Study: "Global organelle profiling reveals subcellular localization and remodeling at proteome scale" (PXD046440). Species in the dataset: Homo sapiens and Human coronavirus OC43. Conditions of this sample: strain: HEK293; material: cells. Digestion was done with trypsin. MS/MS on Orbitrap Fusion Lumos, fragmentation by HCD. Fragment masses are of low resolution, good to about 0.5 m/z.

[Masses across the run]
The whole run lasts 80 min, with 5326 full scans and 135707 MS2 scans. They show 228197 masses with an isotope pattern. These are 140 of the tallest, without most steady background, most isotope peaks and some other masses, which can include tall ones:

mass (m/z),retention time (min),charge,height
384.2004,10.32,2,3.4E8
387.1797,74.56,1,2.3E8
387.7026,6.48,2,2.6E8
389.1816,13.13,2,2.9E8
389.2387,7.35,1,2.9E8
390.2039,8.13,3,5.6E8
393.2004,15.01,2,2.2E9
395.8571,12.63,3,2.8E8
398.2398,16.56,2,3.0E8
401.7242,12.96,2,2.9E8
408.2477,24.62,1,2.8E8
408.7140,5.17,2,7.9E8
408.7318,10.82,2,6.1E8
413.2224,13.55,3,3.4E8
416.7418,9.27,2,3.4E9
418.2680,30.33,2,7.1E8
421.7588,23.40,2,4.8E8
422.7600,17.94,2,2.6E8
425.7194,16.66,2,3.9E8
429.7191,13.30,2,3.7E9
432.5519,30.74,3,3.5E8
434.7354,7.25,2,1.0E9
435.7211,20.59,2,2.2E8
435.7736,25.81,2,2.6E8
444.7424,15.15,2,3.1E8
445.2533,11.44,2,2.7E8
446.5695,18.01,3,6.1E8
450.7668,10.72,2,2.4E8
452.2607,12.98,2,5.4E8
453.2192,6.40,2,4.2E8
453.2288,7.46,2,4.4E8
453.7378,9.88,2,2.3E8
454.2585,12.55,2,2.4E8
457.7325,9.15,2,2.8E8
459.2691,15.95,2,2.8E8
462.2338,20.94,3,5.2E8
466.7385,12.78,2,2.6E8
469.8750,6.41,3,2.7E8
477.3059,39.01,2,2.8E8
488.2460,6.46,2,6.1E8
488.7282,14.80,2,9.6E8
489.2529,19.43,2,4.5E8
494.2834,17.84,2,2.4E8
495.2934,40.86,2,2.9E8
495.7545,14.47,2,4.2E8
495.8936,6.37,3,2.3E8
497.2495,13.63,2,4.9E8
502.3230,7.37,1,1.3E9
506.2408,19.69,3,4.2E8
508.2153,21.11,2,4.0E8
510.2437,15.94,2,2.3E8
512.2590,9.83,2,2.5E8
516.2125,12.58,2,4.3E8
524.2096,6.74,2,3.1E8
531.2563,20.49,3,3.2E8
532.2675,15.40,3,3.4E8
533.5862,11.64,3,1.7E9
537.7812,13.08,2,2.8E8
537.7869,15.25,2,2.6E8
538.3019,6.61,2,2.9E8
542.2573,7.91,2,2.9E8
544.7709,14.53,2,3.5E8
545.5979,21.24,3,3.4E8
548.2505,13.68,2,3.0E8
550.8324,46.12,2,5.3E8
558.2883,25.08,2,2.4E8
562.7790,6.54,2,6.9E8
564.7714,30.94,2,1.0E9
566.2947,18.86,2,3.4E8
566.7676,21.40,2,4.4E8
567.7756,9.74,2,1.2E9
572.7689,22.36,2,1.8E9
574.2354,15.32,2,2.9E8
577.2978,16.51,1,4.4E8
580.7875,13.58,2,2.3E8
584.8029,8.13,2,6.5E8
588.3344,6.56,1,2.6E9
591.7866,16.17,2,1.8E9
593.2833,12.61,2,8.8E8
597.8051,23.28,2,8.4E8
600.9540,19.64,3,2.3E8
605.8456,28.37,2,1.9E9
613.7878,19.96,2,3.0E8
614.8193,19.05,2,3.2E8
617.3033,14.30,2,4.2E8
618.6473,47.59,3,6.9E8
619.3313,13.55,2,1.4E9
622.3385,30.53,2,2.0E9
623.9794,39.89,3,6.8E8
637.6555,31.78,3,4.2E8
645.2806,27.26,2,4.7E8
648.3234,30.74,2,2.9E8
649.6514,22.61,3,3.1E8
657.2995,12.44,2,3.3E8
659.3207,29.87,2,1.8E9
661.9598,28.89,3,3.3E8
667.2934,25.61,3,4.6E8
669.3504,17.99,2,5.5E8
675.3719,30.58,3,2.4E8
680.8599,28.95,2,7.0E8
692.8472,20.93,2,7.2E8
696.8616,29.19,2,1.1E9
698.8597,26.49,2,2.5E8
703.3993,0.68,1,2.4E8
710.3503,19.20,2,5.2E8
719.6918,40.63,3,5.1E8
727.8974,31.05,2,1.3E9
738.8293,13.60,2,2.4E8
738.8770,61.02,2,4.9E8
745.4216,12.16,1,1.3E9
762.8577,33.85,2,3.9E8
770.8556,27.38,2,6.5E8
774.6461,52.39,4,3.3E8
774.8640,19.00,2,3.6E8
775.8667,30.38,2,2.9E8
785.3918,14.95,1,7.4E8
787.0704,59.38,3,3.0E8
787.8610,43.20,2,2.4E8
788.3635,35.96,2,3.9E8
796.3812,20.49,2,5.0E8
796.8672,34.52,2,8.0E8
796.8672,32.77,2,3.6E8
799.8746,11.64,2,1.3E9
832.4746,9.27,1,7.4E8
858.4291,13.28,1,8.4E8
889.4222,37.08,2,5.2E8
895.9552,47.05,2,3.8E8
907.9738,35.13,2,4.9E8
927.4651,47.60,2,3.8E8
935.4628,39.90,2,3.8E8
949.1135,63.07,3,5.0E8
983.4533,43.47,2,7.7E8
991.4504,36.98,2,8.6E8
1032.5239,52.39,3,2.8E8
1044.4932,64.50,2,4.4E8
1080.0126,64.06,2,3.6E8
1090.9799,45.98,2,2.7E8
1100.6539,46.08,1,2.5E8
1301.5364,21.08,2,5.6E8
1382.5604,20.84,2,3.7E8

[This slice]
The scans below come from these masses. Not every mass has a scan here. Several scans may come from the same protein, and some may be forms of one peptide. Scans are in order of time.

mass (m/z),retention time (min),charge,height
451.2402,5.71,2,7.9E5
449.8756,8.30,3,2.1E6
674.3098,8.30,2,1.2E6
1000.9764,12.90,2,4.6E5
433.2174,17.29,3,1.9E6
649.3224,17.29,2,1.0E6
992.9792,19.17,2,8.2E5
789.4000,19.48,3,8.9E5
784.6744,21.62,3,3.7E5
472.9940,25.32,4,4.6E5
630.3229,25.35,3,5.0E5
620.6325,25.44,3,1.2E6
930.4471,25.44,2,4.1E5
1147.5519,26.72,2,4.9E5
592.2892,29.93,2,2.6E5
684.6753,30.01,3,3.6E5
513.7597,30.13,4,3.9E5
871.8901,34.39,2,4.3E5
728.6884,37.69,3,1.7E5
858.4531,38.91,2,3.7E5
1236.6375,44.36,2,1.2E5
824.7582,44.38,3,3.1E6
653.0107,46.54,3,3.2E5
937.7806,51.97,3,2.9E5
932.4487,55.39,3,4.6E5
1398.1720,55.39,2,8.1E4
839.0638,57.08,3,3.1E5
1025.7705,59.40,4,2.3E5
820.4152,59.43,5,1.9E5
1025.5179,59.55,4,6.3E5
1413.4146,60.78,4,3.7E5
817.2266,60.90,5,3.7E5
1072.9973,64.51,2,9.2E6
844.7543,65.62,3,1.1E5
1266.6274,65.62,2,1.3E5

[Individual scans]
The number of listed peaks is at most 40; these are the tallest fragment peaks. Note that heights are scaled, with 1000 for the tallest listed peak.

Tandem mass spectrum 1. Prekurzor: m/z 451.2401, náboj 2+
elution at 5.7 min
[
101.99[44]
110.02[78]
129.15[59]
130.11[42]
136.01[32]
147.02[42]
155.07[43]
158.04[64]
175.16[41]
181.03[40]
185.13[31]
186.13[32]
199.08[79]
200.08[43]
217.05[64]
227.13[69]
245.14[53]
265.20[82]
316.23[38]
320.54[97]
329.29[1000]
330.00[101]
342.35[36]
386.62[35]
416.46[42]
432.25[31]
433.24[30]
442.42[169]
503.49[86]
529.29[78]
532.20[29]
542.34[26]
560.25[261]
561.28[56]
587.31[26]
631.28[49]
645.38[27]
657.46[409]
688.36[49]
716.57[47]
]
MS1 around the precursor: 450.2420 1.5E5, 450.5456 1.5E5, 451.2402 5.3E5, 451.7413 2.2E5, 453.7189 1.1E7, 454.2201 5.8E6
First choice: EDPGSLRK
Certainty: 0.99
From: G protein-regulated inducer of neurite outgrowth 1 (GPRIN1, Q7Z2K8)
Explained peaks: 147.02 = y1 | 416.46 = y3 | 503.49 = y4 | 560.25 = y5 | 657.46 = y6 | 329.29 = y6++ | 245.14 = b2 | 342.35 = b3 | 129.15 = y1-H2O | 542.34 = y5-H2O | 320.54 = y6-H2O++ | 227.13 = b2-H2O | 101.99 = a1 | 217.05 = a2 | 442.42 = precursor-H2O++ | 561.28 = y5 13C

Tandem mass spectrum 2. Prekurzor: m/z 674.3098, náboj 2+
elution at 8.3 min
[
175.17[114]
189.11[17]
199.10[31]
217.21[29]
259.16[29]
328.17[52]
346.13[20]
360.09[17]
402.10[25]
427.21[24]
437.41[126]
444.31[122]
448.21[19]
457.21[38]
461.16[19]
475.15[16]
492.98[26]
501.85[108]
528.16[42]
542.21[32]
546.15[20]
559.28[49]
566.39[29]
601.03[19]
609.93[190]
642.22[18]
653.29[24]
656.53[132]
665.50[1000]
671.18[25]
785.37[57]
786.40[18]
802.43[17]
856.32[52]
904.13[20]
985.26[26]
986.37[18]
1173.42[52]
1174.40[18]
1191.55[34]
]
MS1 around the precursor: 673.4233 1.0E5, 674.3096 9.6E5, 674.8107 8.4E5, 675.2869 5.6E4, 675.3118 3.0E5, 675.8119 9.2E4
First choice: ESEEANEDLRR
Certainty: 0.99
From: Golgin subfamily B member 1 (GOLGB1, Q14789)
Explained peaks: 175.17 = y1 | 444.31 = y3 | 559.28 = y4 | 437.41 = y7++ | 501.85 = y8++ | 566.39 = y9++ | 609.93 = y10++ | 217.21 = b2 | 346.13 = b3 | 475.15 = b4 | 546.15 = b5 | 904.13 = b8 | 1173.42 = b10 | 427.21 = y3-NH3 | 542.21 = y4-NH3 | 785.37 = y6-NH3 | 856.32 = y7-NH3 | 492.98 = y8-H2O++ | 199.10 = b2-H2O | 328.17 = b3-H2O | 457.21 = b4-H2O | 528.16 = b5-H2O | 642.22 = b6-H2O | 189.11 = a2 | 665.50 = precursor-H2O++ | 786.40 = y6-NH3 13C | 1174.40 = b10 13C

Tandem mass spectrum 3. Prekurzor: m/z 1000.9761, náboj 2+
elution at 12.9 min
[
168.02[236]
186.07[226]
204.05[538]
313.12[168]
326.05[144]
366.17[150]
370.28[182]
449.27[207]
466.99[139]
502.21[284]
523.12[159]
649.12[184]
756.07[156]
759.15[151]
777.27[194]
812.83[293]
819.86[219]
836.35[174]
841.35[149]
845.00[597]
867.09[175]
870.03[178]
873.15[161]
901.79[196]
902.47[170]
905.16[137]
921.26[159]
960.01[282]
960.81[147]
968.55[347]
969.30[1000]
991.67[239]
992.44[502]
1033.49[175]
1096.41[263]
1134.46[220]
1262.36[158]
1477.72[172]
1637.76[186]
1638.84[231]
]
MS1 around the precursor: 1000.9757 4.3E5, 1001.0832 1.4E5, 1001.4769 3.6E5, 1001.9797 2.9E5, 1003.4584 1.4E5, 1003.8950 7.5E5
First choice: PTGGPGGGGTQTQQQM[Oxidation]NQLK
Certainty: 0.99
From: Probable ATP-dependent RNA helicase DDX6 (DDX6, P26196)
Explained peaks: 502.21 = y4 | 649.12 = y5 | 777.27 = y6 | 905.16 = y7 | 1033.49 = y8 | 1134.46 = y9 | 1262.36 = y10 | 1477.72 = y13 | 845.00 = y16++ | 901.79 = y18++ | 313.12 = b4 | 466.99 = b6 | 867.09 = b11 | 968.55 = b12 | 1096.41 = b13 | 370.28 = y3-H2O | 449.27 = b6-H2O | 759.15 = y6-H2O or y14-H2O++ | 991.67 = precursor-H2O++

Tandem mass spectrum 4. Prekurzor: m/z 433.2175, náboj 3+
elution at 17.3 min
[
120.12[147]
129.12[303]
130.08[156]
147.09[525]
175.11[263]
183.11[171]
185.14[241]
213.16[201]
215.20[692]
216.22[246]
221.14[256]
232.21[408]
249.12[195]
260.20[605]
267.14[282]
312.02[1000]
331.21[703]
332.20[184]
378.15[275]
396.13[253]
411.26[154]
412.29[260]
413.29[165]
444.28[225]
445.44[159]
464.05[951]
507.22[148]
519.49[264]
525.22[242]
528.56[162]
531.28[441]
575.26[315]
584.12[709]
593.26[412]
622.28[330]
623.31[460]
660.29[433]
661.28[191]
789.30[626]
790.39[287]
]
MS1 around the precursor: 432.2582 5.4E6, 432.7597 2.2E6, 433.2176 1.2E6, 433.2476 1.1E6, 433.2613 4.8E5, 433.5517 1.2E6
First choice: LEEHEESLVGR
Certainty: 0.99
From: Golgin subfamily B member 1 (GOLGB1, Q14789)
Explained peaks: 175.11 = y1 | 232.21 = y2 | 331.21 = y3 | 444.28 = y4 | 531.28 = y5 | 660.29 = y6 | 789.30 = y7 | 464.05 = y8++ | 528.56 = y9++ | 593.26 = y10++ | 215.20 = a2 | 661.28 = y6 13C | 790.39 = y7 13C

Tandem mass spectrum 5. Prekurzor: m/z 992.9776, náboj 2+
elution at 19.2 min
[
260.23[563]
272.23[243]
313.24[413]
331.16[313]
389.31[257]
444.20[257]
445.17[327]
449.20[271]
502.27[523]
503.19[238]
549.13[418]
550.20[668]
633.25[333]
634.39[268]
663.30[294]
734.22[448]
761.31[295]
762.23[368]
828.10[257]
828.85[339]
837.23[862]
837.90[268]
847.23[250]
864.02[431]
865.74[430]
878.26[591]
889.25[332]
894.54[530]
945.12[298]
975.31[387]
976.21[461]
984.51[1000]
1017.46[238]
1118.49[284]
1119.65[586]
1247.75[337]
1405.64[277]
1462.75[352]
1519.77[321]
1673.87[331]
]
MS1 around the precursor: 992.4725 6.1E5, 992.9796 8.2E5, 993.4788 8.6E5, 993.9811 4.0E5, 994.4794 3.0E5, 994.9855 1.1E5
Against scan 3, the neutral mass is about 16.00 Da lighter. Shared peaks include that scan's b4 and y4. Moved by the same mass: that scan's y5 to 633.25, y6 to 761.31, y7 to 889.25, y8 to 1017.46, y9 to 1118.49.
First choice: PTGGPGGGGTQTQQQMNQLK
Certainty: 0.90
From: Probable ATP-dependent RNA helicase DDX6 (DDX6, P26196)
Explained peaks: 260.23 = y2 | 502.27 = y4 | 633.25 = y5 | 761.31 = y6 | 889.25 = y7 | 1017.46 = y8 | 1118.49 = y9 | 837.23 = y16++ | 865.74 = y17++ | 313.24 = b4 | 828.10 = y16-H2O++ | 449.20 = b6-H2O | 503.19 = y4 13C

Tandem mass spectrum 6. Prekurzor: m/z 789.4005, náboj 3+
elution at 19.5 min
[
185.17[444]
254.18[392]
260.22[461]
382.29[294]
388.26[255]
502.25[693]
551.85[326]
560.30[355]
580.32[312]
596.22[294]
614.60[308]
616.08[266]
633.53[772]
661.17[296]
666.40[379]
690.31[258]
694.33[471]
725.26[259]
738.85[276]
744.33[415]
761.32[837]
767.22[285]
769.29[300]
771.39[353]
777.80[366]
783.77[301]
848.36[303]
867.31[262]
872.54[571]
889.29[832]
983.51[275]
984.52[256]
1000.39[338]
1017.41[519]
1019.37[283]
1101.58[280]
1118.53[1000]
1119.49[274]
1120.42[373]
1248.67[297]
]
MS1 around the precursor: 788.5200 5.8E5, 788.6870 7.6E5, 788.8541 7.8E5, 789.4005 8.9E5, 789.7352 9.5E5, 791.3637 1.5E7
Relative to scan 5, the neutral mass is about 381.24 Da heavier. Shared peaks include that scan's y2, y4, y5, y6, y7, y8 and y9. Moved by the same mass: that scan's b4 to 694.33 (b8 here).
First choice: GPVKPTGGPGGGGTQTQQQMNQLK
Certainty: 0.99
From: Probable ATP-dependent RNA helicase DDX6 (DDX6, P26196)
Explained peaks: 260.22 = y2 | 388.26 = y3 | 502.25 = y4 | 633.53 = y5 | 761.32 = y6 | 889.29 = y7 | 1017.41 = y8 | 1118.53 = y9 | 254.18 = b3 | 382.29 = b4 | 580.32 = b6 | 694.33 = b8 | 848.36 = b10 | 1019.37 = b13 | 1120.42 = b14 | 1248.67 = b15 | 867.31 = b19++ | 551.85 = b14-H2O++ | 666.40 = b16-H2O++ or a8 | 1101.58 = b23-H2O++ or y9-NH3 | 783.77 = precursor-H2O+++ | 1119.49 = y9 13C

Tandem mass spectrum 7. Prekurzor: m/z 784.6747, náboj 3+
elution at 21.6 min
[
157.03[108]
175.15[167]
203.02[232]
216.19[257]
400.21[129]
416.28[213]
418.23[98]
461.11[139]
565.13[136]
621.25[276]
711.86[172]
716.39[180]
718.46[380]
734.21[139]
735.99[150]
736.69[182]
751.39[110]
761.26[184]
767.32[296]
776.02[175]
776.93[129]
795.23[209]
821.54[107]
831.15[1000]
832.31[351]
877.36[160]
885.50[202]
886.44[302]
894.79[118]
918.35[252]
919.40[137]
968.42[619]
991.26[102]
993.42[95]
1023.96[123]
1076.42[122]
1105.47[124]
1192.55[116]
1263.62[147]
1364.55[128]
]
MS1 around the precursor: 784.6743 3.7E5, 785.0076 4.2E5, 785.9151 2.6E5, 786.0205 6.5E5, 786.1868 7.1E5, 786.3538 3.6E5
First choice: SDSQFQASHTGC[Carbamidomethyl]QSPLC[Carbamidomethyl]SAQR
Certainty: 0.99
From: Mitochondrial nucleoid-associated protein 1 (MTNAP1, Q9BSJ5)
Explained peaks: 175.15 = y1 | 461.11 = y4 | 621.25 = y5 | 734.21 = y6 | 831.15 = y7 | 416.28 = y7++ | 918.35 = y8 | 1263.62 = y11 | 1364.55 = y12 | 751.39 = y13++ | 795.23 = y14++ | 894.79 = y16++ | 968.42 = y17++ | 203.02 = b2 | 418.23 = b4 | 565.13 = b5 | 761.26 = b14++ | 157.03 = y1-H2O | 716.39 = y6-H2O | 821.54 = y15-H2O++ | 885.50 = y16-H2O++ | 400.21 = b4-H2O | 832.31 = y7 13C | 919.40 = y8 13C

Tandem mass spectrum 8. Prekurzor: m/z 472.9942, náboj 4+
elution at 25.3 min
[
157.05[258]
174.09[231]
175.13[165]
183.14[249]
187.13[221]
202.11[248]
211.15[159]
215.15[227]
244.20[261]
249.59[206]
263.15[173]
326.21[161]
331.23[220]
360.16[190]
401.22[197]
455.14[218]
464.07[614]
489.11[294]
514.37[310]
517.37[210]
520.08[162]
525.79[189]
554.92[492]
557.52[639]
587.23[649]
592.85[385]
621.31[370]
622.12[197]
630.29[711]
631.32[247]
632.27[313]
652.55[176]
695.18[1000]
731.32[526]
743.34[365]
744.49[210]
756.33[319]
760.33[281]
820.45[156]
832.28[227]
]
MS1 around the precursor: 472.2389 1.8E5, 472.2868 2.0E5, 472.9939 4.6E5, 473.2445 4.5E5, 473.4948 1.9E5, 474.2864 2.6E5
First choice: LNSWFQHRPPGAPPER
Certainty: 0.99
From: Mannosyl-oligosaccharide glucosidase (MOGS, Q13724)
Explained peaks: 401.22 = y3 | 249.59 = y4++ | 820.45 = y8 | 489.11 = y9++ | 557.52 = y10++ | 621.31 = y11++ | 695.18 = y12++ | 525.79 = y13+++ | 554.92 = y14+++ | 592.85 = y15+++ | 632.27 = b10++ | 157.05 = y1-H2O | 211.15 = b2-NH3 | 630.29 = b5-H2O

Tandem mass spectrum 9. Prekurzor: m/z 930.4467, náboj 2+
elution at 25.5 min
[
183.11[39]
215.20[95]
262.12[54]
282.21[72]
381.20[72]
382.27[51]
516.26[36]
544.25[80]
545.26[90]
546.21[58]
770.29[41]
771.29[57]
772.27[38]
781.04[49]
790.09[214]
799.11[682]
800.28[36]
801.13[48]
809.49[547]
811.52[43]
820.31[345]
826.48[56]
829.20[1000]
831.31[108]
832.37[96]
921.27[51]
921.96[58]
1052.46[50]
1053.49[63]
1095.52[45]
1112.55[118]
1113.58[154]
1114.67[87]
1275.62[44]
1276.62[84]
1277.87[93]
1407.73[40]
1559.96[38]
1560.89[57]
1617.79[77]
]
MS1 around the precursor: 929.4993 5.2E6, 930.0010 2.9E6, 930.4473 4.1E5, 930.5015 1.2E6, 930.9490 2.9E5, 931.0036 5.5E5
First choice: EIPLSETERGEVEEDK
Certainty: 0.90
From: Golgin subfamily B member 1 (GOLGB1, Q14789)
Explained peaks: 262.12 = y2 | 1407.73 = y12 | 1617.79 = y14 | 809.49 = y14++ | 770.29 = b7 | 1112.55 = b10 | 1095.52 = b10-NH3 | 215.20 = a2

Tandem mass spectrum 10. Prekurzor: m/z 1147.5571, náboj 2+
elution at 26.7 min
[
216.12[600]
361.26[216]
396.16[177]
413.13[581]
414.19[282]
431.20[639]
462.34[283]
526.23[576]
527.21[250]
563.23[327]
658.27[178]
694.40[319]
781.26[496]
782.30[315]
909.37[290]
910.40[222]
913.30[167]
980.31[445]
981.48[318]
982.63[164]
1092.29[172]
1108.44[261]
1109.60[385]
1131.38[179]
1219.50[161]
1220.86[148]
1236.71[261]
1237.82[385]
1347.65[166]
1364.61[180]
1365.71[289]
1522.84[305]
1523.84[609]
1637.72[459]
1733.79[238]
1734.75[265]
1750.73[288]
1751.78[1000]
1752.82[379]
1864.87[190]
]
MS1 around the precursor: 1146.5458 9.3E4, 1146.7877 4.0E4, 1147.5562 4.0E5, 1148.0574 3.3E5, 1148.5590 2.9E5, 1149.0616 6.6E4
First choice: NTNTINNGTQQQAQSMTTTIK
Certainty: 0.99
From: Probable ATP-dependent RNA helicase DDX6 (DDX6, P26196)
Explained peaks: 361.26 = y3 | 462.34 = y4 | 563.23 = y5 | 694.40 = y6 | 781.26 = y7 | 909.37 = y8 | 980.31 = y9 | 1108.44 = y10 | 1236.71 = y11 | 1364.61 = y12 | 1522.84 = y14 | 1750.73 = y16 | 216.12 = b2 | 431.20 = b4 | 658.27 = b6 | 1219.50 = y11-NH3 | 1347.65 = y12-NH3 | 1733.79 = y16-NH3 | 413.13 = b4-H2O | 526.23 = b5-H2O | 913.30 = b9-NH3 | 782.30 = y7 13C | 981.48 = y9 13C | 1734.75 = y16-NH3 13C

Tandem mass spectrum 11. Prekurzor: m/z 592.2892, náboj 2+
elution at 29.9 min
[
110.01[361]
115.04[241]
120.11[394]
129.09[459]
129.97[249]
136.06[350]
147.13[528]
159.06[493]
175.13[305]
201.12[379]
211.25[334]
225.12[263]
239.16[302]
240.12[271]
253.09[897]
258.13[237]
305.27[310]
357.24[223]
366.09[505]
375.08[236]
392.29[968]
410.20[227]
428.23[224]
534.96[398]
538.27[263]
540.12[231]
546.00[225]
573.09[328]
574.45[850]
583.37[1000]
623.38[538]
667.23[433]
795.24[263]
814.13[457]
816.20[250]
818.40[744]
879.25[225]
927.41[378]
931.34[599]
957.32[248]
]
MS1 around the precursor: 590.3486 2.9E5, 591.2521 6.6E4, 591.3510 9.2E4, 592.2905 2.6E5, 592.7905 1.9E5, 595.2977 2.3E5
First choice: DHLWNELEK
Certainty: 0.99
From: Golgin subfamily B member 1 (GOLGB1, Q14789)
Explained peaks: 147.13 = y1 | 818.40 = y6 | 410.20 = y6++ | 931.34 = y7 | 534.96 = y8++ | 253.09 = b2 | 366.09 = b3 | 795.24 = b6 | 129.09 = y1-H2O | 258.13 = y2-H2O | 225.12 = a2 | 583.37 = precursor-H2O++ | 110.01 = imm(H) | 159.06 = imm(W)

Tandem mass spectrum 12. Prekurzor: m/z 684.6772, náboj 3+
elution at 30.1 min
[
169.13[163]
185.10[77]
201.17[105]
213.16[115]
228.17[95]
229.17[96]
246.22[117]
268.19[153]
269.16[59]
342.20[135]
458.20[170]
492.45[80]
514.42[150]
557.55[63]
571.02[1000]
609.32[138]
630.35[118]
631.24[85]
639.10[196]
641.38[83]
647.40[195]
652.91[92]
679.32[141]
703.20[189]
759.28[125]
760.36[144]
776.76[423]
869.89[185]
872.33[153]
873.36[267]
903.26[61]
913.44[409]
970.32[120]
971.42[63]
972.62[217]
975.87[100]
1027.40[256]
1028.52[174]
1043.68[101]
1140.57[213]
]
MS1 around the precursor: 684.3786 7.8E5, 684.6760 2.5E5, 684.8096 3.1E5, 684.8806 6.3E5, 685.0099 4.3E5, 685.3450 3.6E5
Compared with scan 8, the neutral mass is about 163.06 Da heavier. Shifted by that mass, divided by the ion's charge: scan 8's y10++ to 639.10 (y11++ here), y11++ to 703.20 (y12++ here), y12++ to 776.76 (y13++ here), y14+++ to 609.32 (y15+++ here).
First choice: LNSWFQHRPPGAPPERY
Certainty: 0.98
From: Mannosyl-oligosaccharide glucosidase (MOGS, Q13724)
Explained peaks: 492.45 = y9++ | 639.10 = y11++ | 703.20 = y12++ | 776.76 = y13++ | 869.89 = y14++ | 609.32 = y15+++ | 970.32 = y16++ | 228.17 = b2 | 913.44 = b7 | 759.28 = b6-NH3

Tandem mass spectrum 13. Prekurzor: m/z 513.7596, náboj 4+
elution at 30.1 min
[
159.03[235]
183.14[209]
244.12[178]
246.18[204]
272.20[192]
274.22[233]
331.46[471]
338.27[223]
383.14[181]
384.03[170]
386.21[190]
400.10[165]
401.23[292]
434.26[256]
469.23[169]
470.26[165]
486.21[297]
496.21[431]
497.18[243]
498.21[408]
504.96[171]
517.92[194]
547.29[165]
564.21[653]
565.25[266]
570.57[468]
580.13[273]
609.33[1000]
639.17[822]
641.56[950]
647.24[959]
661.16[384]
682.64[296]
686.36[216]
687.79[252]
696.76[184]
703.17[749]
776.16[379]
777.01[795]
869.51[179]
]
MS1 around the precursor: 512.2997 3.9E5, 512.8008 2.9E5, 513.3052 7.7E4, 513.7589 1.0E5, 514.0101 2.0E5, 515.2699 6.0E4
The same neutral mass as scan 12, in a different charge state and at about the same time. The peaks in common include that scan's y11++, y12++ and y14++.
First choice: LNSWFQHRPPGAPPERY
Certainty: 0.99
From: Mannosyl-oligosaccharide glucosidase (MOGS, Q13724)
Explained peaks: 338.27 = y2 | 564.21 = y4 | 661.16 = y5 | 570.57 = y10++ | 639.17 = y11++ | 703.17 = y12++ | 517.92 = y13+++ | 869.51 = y14++ | 580.13 = y14+++ | 647.24 = y16+++ | 696.76 = b12++ | 776.16 = b6 or y13++ | 159.03 = imm(W) | 565.25 = y4 13C

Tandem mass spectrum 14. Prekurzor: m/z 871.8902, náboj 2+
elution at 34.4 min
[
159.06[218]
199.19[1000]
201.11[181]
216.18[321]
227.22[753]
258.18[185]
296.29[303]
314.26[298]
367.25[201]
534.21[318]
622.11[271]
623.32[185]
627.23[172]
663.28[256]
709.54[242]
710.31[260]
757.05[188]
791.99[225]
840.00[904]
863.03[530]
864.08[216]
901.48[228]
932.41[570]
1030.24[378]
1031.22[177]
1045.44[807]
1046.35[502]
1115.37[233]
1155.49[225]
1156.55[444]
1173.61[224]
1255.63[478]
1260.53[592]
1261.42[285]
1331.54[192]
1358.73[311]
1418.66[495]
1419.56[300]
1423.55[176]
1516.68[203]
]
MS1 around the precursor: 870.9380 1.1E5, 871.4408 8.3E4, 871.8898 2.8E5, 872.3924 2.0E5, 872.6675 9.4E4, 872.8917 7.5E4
First choice: LLSASQLS[Phospho]AEEEEEK
Certainty: 0.95
From: Homeobox protein Hox-B6 (HOXB6, P17509)
Explained peaks: 534.21 = y4 | 663.28 = y5 | 1030.24 = y8 | 1358.73 = y11 | 1516.68 = y13 | 227.22 = b2 | 314.26 = b3 | 258.18 = y2-H2O | 932.41 = y8-H3PO4 | 1045.44 = y9-H3PO4 | 1173.61 = y10-H3PO4 | 627.23 = y10-H2O++ | 1260.53 = y11-H3PO4 | 1331.54 = y12-H3PO4 | 1418.66 = y13-H3PO4 | 296.29 = b3-H2O | 367.25 = b4-H2O | 199.19 = a2 | 863.03 = precursor-H2O++ | 1031.22 = y8 13C | 1046.35 = y9-H3PO4 13C | 1261.42 = y11-H3PO4 13C | 1419.56 = y13-H3PO4 13C

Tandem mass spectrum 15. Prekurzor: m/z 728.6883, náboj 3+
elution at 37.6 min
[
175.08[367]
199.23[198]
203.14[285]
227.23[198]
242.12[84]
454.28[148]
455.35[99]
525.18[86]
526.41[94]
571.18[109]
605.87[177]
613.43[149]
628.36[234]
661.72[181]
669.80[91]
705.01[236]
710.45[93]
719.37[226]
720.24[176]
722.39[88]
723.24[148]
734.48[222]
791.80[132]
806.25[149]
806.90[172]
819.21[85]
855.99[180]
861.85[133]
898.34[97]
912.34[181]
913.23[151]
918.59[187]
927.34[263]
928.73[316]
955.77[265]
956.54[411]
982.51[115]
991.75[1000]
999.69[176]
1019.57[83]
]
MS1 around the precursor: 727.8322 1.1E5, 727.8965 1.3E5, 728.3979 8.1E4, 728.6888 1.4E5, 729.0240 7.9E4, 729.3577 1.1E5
First choice: AMASLQNERDHLWNELEK
Certainty: 0.90
From: Golgin subfamily B member 1 (GOLGB1, Q14789)
Explained peaks: 791.80 = y12++ | 855.99 = y13++ | 571.18 = y13+++ | 912.34 = y14++ | 991.75 = y16++ | 203.14 = b2 | 898.34 = b15++ | 1019.57 = b17++ | 175.08 = a2

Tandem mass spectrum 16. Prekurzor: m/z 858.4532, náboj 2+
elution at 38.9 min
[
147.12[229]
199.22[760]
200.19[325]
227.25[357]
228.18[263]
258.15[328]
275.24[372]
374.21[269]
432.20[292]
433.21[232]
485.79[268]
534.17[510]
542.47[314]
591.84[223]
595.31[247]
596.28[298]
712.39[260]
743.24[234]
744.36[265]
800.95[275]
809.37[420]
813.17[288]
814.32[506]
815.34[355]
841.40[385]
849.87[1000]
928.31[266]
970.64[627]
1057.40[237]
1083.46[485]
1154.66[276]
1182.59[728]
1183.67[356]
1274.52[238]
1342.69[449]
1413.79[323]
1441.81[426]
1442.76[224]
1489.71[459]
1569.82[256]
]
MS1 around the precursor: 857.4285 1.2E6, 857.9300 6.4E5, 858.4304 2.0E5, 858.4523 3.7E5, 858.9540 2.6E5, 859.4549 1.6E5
First choice: RIAELEEELVC[Carbamidomethyl]VQK
Certainty: 0.99
From: Golgin subfamily B member 1 (GOLGB1, Q14789)
Explained peaks: 147.12 = y1 | 275.24 = y2 | 374.21 = y3 | 534.17 = y4 | 712.39 = b6 | 841.40 = b7 | 970.64 = b8 | 485.79 = b8++ | 1083.46 = b9 | 542.47 = b9++ | 1182.59 = b10 | 591.84 = b10++ | 1342.69 = b11 | 1441.81 = b12 | 1569.82 = b13 | 1154.66 = a10 | 849.87 = precursor-H2O++ | 1183.67 = b10 13C | 1442.76 = b12 13C

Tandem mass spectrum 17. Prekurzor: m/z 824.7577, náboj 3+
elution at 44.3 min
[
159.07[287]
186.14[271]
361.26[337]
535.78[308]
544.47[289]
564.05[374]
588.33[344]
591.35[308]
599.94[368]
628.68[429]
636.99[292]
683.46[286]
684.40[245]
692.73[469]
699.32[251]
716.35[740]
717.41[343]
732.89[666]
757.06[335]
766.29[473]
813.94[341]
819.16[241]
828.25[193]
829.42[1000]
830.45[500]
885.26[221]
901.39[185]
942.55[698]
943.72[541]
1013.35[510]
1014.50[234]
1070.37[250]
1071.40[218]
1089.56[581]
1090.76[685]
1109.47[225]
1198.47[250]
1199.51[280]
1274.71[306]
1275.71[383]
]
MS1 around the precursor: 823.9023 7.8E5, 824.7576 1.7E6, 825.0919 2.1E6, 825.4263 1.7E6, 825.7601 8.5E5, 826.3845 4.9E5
First choice: WEDRGPSGQGQGQFLIQQVTLK
Certainty: 0.99
From: Mannosyl-oligosaccharide glucosidase (MOGS, Q13724)
Explained peaks: 361.26 = y3 | 588.33 = y5 | 716.35 = y6 | 829.42 = y7 | 942.55 = y8 | 1089.56 = y9 | 1274.71 = y11 | 828.25 = b7 | 885.26 = b8 | 1013.35 = b9 | 1070.37 = b10 | 535.78 = b10++ | 1198.47 = b11 | 599.94 = b11++ | 628.68 = b12++ | 692.73 = b13++ | 766.29 = b14++ | 699.32 = y6-NH3 | 683.46 = b13-H2O++ | 159.07 = imm(W) | 717.41 = y6 13C | 830.45 = y7 13C | 1014.50 = b9 13C

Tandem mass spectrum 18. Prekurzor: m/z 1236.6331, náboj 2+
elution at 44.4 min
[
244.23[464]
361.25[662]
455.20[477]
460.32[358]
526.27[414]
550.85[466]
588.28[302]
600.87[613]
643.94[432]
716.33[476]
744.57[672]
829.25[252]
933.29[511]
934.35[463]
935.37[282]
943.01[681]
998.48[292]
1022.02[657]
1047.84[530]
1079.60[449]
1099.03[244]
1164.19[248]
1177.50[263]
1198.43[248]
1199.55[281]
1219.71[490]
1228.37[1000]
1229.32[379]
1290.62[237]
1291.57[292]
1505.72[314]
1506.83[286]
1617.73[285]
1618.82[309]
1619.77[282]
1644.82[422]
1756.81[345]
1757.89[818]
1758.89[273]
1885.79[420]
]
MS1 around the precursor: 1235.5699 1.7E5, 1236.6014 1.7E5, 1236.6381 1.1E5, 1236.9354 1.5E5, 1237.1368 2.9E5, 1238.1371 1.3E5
The same neutral mass as scan 17, at another charge and at about the same time. Recurring here: that scan's b11, y3, y5, y6 and y7.
First choice: WEDRGPSGQGQGQFLIQQVTLK
Certainty: 0.99
From: Mannosyl-oligosaccharide glucosidase (MOGS, Q13724)
Explained peaks: 361.25 = y3 | 460.32 = y4 | 588.28 = y5 | 716.33 = y6 | 829.25 = y7 | 1644.82 = y15 | 1885.79 = y18 | 1022.02 = y19++ | 643.94 = b5 | 1198.43 = b11 | 1756.81 = b16 | 943.01 = b17++ | 1199.55 = y10-H2O

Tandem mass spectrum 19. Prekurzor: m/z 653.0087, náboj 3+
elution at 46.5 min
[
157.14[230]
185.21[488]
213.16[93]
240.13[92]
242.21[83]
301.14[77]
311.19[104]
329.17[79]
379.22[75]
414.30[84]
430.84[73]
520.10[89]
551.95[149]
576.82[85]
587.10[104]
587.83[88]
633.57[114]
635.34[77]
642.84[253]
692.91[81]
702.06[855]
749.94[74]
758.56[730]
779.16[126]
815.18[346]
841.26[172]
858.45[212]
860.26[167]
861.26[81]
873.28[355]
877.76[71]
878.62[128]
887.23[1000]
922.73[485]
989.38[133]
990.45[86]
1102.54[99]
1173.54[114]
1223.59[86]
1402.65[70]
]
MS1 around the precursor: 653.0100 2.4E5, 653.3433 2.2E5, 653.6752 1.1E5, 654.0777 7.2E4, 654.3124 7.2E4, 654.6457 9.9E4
First choice: LAGSLLTQALESH[Carbamidomethyl]AEGFR
Certainty: 0.60
Also possible: LAGSLLTQALESHAE[Carbamidomethyl]GFR, 0.10; other, 0.30
From: Mannosyl-oligosaccharide glucosidase (MOGS, Q13724), if the peptide is right
Explained peaks (first sequence): 379.22 = y3 | 860.26 = y7 | 430.84 = y7++ | 989.38 = y8 | 1102.54 = y9 | 551.95 = y9++ | 1173.54 = y10 | 587.10 = y10++ | 1402.65 = y12 | 702.06 = y12++ | 758.56 = y13++ | 815.18 = y14++ | 858.45 = y15++ | 887.23 = y16++ | 922.73 = y17++ | 185.21 = b2 | 242.21 = b3 | 329.17 = b4 | 692.91 = y12-H2O++ | 877.76 = y16-H2O++ | 311.19 = b4-H2O | 157.14 = a2 | 301.14 = a4 | 414.30 = a5 | 861.26 = y7 13C | 990.45 = y8 13C

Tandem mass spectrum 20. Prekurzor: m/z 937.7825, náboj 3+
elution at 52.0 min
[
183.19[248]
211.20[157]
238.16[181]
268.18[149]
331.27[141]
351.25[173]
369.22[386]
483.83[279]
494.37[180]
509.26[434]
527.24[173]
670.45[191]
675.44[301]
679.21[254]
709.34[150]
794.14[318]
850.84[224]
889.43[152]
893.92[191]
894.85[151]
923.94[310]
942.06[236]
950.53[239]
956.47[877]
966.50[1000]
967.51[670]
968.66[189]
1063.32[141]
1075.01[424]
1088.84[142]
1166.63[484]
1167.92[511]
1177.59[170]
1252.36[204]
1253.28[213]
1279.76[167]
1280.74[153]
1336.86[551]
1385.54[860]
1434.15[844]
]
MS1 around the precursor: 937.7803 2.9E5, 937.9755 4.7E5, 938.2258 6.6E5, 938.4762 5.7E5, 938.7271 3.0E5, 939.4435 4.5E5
First choice: LM[Oxidation]NQLAELNGSIGNYC[Carbamidomethyl]QDVTDAQIK
Certainty: 0.90
From: Golgin subfamily B member 1 (GOLGB1, Q14789)
Explained peaks: 675.44 = y6 | 889.43 = y8 | 509.26 = y9++ | 1177.59 = y10 | 942.06 = y17++ | 1063.32 = y19++ | 679.21 = b13++ | 1167.92 = b21-H2O++ | 670.45 = b13-H2O++ or b6-NH3

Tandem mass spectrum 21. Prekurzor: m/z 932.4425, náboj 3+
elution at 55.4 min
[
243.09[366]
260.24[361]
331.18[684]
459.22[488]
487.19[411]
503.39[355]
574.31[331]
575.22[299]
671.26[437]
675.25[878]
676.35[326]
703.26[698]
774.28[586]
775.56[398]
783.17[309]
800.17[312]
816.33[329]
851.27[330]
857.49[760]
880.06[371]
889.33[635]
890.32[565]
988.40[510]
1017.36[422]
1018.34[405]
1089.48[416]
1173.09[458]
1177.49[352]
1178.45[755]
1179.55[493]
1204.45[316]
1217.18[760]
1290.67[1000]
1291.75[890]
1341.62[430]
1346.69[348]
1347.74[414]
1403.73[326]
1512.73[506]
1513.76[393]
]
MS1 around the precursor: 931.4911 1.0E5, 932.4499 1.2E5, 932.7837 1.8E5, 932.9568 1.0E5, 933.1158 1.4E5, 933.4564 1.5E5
Relative to scan 20, this peptide measures about 16.02 Da lighter. Shared peaks include that scan's y6, y8 and y10.
First choice: LMNQLAELNGSIGNYC[Carbamidomethyl]QDVTDAQIK
Certainty: 0.90
From: Golgin subfamily B member 1 (GOLGB1, Q14789)
Explained peaks: 260.24 = y2 | 459.22 = y4 | 574.31 = y5 | 675.25 = y6 | 774.28 = y7 | 889.33 = y8 | 1017.36 = y9 | 1177.49 = y10 | 487.19 = b4 | 800.17 = b7 | 1204.45 = b22++ | 331.18 = a3 | 671.26 = b6 or b13++ | 1341.62 = b13 or y24++ | 676.35 = y6 13C

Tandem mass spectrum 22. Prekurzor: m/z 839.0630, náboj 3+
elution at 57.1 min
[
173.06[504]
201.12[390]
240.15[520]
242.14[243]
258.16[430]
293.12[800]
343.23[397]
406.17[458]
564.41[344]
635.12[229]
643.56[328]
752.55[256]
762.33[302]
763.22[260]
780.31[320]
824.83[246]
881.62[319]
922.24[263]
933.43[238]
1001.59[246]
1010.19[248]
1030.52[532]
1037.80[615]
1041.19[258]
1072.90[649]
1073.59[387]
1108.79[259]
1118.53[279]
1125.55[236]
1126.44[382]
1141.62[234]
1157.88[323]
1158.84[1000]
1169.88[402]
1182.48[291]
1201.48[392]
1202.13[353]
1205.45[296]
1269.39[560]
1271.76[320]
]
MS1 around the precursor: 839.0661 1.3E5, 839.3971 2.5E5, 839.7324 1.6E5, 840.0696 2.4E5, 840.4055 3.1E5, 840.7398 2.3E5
First choice: LSGLANVVLHELSGDDDTDQNM[Oxidation]R
Certainty: 0.99
From: Golgin subfamily B member 1 (GOLGB1, Q14789)
Explained peaks: 564.41 = y4 | 780.31 = y6 | 1010.19 = y8 | 1125.55 = y9 | 1182.48 = y10 | 1269.39 = y11 | 635.12 = y11++ | 824.83 = y14++ | 881.62 = y15++ | 1037.80 = y18++ | 1072.90 = y19++ | 1157.88 = y21++ | 1201.48 = y22++ | 201.12 = b2 | 258.16 = b3 | 240.15 = b3-H2O | 173.06 = a2 | 922.24 = y16-H2O++ or y16-NH3++

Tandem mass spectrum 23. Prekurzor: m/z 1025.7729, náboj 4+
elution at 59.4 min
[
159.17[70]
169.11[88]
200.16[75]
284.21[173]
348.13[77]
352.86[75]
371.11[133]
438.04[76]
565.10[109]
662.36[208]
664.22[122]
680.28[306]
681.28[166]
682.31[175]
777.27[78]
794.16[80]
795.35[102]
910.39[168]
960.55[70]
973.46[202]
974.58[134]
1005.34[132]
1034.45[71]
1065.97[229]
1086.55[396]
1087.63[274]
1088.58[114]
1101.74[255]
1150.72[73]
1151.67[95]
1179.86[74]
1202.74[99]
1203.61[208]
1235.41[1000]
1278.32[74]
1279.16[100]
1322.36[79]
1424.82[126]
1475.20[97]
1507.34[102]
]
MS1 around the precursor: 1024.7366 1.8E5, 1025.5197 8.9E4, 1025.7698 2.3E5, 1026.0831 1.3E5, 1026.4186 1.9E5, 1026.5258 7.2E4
First choice: AVTLHSAPPVLPADSSSPAVAPDLFWGTYRPHVYFGM[Oxidation]K isolated at M+2
Certainty: 0.60
Also possible: other, 0.40
From: Mannosyl-oligosaccharide glucosidase (MOGS, Q13724), if the peptide is right
Explained peaks: 1065.97 = y17++ | 1278.32 = y22++ | 910.39 = y24+++ | 680.28 = b7 | 777.27 = b8 | 438.04 = b9++ | 973.46 = b10 | 1086.55 = b11 | 1475.20 = b29++ | 662.36 = b7-H2O | 159.17 = imm(W) | 681.28 = b7 13C | 974.58 = b10 13C | 1087.63 = b11 13C

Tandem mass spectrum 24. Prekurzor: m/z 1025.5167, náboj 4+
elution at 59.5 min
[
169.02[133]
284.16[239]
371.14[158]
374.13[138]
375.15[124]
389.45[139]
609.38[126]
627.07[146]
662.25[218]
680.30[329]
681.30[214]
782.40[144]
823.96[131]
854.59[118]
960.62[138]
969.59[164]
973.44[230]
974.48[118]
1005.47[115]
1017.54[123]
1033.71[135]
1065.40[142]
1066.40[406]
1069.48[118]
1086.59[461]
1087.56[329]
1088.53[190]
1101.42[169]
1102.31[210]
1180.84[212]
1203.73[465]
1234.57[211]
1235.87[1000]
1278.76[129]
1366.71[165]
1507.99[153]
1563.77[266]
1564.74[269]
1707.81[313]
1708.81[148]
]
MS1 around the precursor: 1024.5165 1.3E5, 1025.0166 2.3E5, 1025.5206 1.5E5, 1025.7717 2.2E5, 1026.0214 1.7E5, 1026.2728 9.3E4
First choice: AVTLHSAPPVLPADSSSPAVAPDLFWGTYR[Deamidated]PHVYFGM[Oxidation]K
Certainty: 0.20
Also possible: AVTLHSAPPVLPADSSSPAVAPDLFWGTYRPHVYFGM[Oxidation]K isolated at M+1, 0.05; other, 0.75
From: Mannosyl-oligosaccharide glucosidase (MOGS, Q13724), if the peptide is right
Explained peaks (first sequence): 1017.54 = y16++ | 1066.40 = y17++ | 1101.42 = y18++ | 823.96 = y21+++ | 1278.76 = y22++ | 1005.47 = y27+++ | 1563.77 = y28++ | 609.38 = b6 | 680.30 = b7 | 389.45 = b8++ | 973.44 = b10 | 1086.59 = b11 | 1033.71 = b22++ | 662.25 = b7-H2O | 974.48 = b10 13C | 1087.56 = b11 13C

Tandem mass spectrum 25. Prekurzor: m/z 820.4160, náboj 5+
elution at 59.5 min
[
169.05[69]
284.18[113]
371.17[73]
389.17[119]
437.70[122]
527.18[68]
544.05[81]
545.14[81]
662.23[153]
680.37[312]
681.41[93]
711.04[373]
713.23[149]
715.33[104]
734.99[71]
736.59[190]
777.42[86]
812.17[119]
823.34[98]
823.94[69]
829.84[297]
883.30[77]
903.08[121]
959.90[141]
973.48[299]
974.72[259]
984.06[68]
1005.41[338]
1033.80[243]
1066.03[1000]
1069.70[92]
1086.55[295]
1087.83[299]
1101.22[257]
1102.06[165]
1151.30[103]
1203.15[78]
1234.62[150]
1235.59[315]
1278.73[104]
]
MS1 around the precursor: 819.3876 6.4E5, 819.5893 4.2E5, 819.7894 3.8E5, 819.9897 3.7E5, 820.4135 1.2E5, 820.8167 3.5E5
First choice: AVTLHSAPPVLPADSSSPAVAPDLFWGTYRPHVYFGM[Oxidation]K
Certainty: 0.90
From: Mannosyl-oligosaccharide glucosidase (MOGS, Q13724)
Explained peaks: 736.59 = y12++ | 903.08 = y14++ | 1101.22 = y18++ | 1234.62 = y21++ | 680.37 = b7 | 777.42 = b8 | 389.17 = b8++ | 437.70 = b9++ | 973.48 = b10 | 1086.55 = b11 | 544.05 = b11++ | 1033.80 = b22++ | 662.23 = b7-H2O | 681.41 = b7 13C

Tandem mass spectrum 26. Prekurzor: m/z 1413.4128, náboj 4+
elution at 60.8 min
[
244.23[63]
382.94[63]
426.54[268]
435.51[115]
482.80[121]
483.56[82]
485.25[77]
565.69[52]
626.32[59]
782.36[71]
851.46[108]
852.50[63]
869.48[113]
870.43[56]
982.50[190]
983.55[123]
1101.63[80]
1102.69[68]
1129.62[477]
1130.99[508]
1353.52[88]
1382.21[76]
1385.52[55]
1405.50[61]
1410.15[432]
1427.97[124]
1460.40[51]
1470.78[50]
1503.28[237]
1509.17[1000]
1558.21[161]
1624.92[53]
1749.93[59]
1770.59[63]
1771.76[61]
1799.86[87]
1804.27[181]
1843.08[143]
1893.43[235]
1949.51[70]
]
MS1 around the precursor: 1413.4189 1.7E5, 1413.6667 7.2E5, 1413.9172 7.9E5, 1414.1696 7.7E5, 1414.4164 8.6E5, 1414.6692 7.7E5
First choice: no peptide assigned

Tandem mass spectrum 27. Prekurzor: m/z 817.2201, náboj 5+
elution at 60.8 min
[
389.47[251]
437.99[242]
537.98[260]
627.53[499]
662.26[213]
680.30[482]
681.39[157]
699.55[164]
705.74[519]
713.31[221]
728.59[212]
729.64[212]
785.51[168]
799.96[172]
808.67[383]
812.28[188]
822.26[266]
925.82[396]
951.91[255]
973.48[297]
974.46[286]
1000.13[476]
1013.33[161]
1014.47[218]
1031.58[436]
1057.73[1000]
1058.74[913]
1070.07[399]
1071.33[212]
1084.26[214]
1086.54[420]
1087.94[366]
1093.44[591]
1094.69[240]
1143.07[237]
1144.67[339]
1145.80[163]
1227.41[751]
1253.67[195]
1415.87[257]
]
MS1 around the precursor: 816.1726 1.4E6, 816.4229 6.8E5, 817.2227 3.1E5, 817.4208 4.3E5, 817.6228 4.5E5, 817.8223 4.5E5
Compared with scan 25, this peptide measures about 15.98 Da lighter. Shared peaks include that scan's b7, b8++, b9++, b10 and b11.
First choice: AVTLHSAPPVLPADSSSPAVAPDLFWGTYRPHVYFGMK
Certainty: 0.90
From: Mannosyl-oligosaccharide glucosidase (MOGS, Q13724)
Explained peaks: 1057.73 = y17++ | 1143.07 = y19++ | 680.30 = b7 | 389.47 = b8++ | 437.99 = b9++ | 973.48 = b10 | 1086.54 = b11 | 662.26 = b7-H2O | 681.39 = b7 13C

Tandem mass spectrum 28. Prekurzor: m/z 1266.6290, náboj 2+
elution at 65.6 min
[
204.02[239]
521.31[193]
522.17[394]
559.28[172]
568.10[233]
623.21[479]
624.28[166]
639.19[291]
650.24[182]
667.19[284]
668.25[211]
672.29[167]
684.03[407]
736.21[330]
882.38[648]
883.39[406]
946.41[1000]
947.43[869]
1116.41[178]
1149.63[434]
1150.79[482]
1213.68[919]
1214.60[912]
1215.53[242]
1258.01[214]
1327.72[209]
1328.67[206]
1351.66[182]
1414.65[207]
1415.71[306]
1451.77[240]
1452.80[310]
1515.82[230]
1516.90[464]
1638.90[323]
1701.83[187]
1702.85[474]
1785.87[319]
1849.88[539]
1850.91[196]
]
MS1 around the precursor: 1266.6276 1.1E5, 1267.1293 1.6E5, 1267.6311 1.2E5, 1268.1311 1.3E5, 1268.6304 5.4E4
First choice: YGSYNVFWTSNPGLPLLTEM[Oxidation]VK
Certainty: 0.99
From: Mannosyl-oligosaccharide glucosidase (MOGS, Q13724)
Explained peaks: 522.17 = y4 | 623.21 = y5 | 736.21 = y6 | 946.41 = y8 | 1116.41 = y10 | 1213.68 = y11 | 1327.72 = y12 | 1414.65 = y13 | 1515.82 = y14 | 1701.83 = y15 | 684.03 = b6 | 204.02 = b2-NH3 | 568.10 = b5-NH3 | 667.19 = b6-NH3 | 624.28 = y5 13C | 1328.67 = y12 13C

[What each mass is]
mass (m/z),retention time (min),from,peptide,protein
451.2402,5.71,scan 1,EDPGSLRK,GPRIN1
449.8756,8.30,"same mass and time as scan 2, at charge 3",ESEEANEDLRR,GOLGB1
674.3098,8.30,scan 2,ESEEANEDLRR,GOLGB1
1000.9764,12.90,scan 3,PTGGPGGGGTQTQQQM[Oxidation]NQLK,DDX6
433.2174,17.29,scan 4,LEEHEESLVGR,GOLGB1
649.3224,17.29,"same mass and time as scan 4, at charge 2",LEEHEESLVGR,GOLGB1
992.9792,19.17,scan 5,PTGGPGGGGTQTQQQMNQLK,DDX6
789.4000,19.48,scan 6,GPVKPTGGPGGGGTQTQQQMNQLK,DDX6
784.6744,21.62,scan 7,SDSQFQASHTGC[Carbamidomethyl]QSPLC[Carbamidomethyl]SAQR,MTNAP1
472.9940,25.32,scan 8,LNSWFQHRPPGAPPER,MOGS
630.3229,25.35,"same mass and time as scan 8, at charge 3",LNSWFQHRPPGAPPER,MOGS
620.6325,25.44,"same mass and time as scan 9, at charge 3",EIPLSETERGEVEEDK,GOLGB1
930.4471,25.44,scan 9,EIPLSETERGEVEEDK,GOLGB1
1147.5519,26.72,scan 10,NTNTINNGTQQQAQSMTTTIK,DDX6
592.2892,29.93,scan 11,DHLWNELEK,GOLGB1
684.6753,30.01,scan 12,LNSWFQHRPPGAPPERY,MOGS
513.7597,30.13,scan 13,LNSWFQHRPPGAPPERY,MOGS
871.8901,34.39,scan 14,LLSASQLS[Phospho]AEEEEEK,HOXB6
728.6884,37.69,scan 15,AMASLQNERDHLWNELEK,GOLGB1
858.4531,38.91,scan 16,RIAELEEELVC[Carbamidomethyl]VQK,GOLGB1
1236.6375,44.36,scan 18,WEDRGPSGQGQGQFLIQQVTLK,MOGS
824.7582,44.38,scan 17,WEDRGPSGQGQGQFLIQQVTLK,MOGS
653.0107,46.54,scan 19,LAGSLLTQALESH[Carbamidomethyl]AEGFR (uncertain),"MOGS, if the peptide is right"
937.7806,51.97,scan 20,LM[Oxidation]NQLAELNGSIGNYC[Carbamidomethyl]QDVTDAQIK,GOLGB1
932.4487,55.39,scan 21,LMNQLAELNGSIGNYC[Carbamidomethyl]QDVTDAQIK,GOLGB1
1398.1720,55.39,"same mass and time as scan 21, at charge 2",LMNQLAELNGSIGNYC[Carbamidomethyl]QDVTDAQIK,GOLGB1
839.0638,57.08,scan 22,LSGLANVVLHELSGDDDTDQNM[Oxidation]R,GOLGB1
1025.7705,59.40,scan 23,AVTLHSAPPVLPADSSSPAVAPDLFWGTYRPHVYFGM[Oxidation]K isolated at M+2 (uncertain),"MOGS, if the peptide is right"
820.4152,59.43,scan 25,AVTLHSAPPVLPADSSSPAVAPDLFWGTYRPHVYFGM[Oxidation]K,MOGS
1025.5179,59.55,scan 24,AVTLHSAPPVLPADSSSPAVAPDLFWGTYR[Deamidated]PHVYFGM[Oxidation]K (only a guess),"MOGS, if the peptide is right"
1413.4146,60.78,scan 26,unlabelled,-
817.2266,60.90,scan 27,AVTLHSAPPVLPADSSSPAVAPDLFWGTYRPHVYFGMK,MOGS
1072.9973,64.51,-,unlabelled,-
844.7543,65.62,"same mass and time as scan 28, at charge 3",YGSYNVFWTSNPGLPLLTEM[Oxidation]VK,MOGS
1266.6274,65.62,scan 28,YGSYNVFWTSNPGLPLLTEM[Oxidation]VK,MOGS

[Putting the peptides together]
- Scans 2, 4, 9, 11, 15, 16, 20, 21 and 22: 8 peptides of Golgin subfamily B member 1 (GOLGB1, Q14789). These scans cover residues 5-27, 261-271, 1026-1041, 1926-1950, 2578-2588, 2654-2667 and 2837-2854 of its 3259 residues.
- Scans 3, 5, 6 and 10: 3 peptides of Probable ATP-dependent RNA helicase DDX6 (DDX6, P26196). These scans cover residues 23-67 of its 483 residues.
- Scans 8, 12, 13, 17, 18, 25, 27 and 28: 5 peptides of Mannosyl-oligosaccharide glucosidase (MOGS, Q13724). These scans cover residues 71-108, 257-278, 281-297 and 306-327 of its 837 residues. Scans 19, 23 and 24 may belong here too.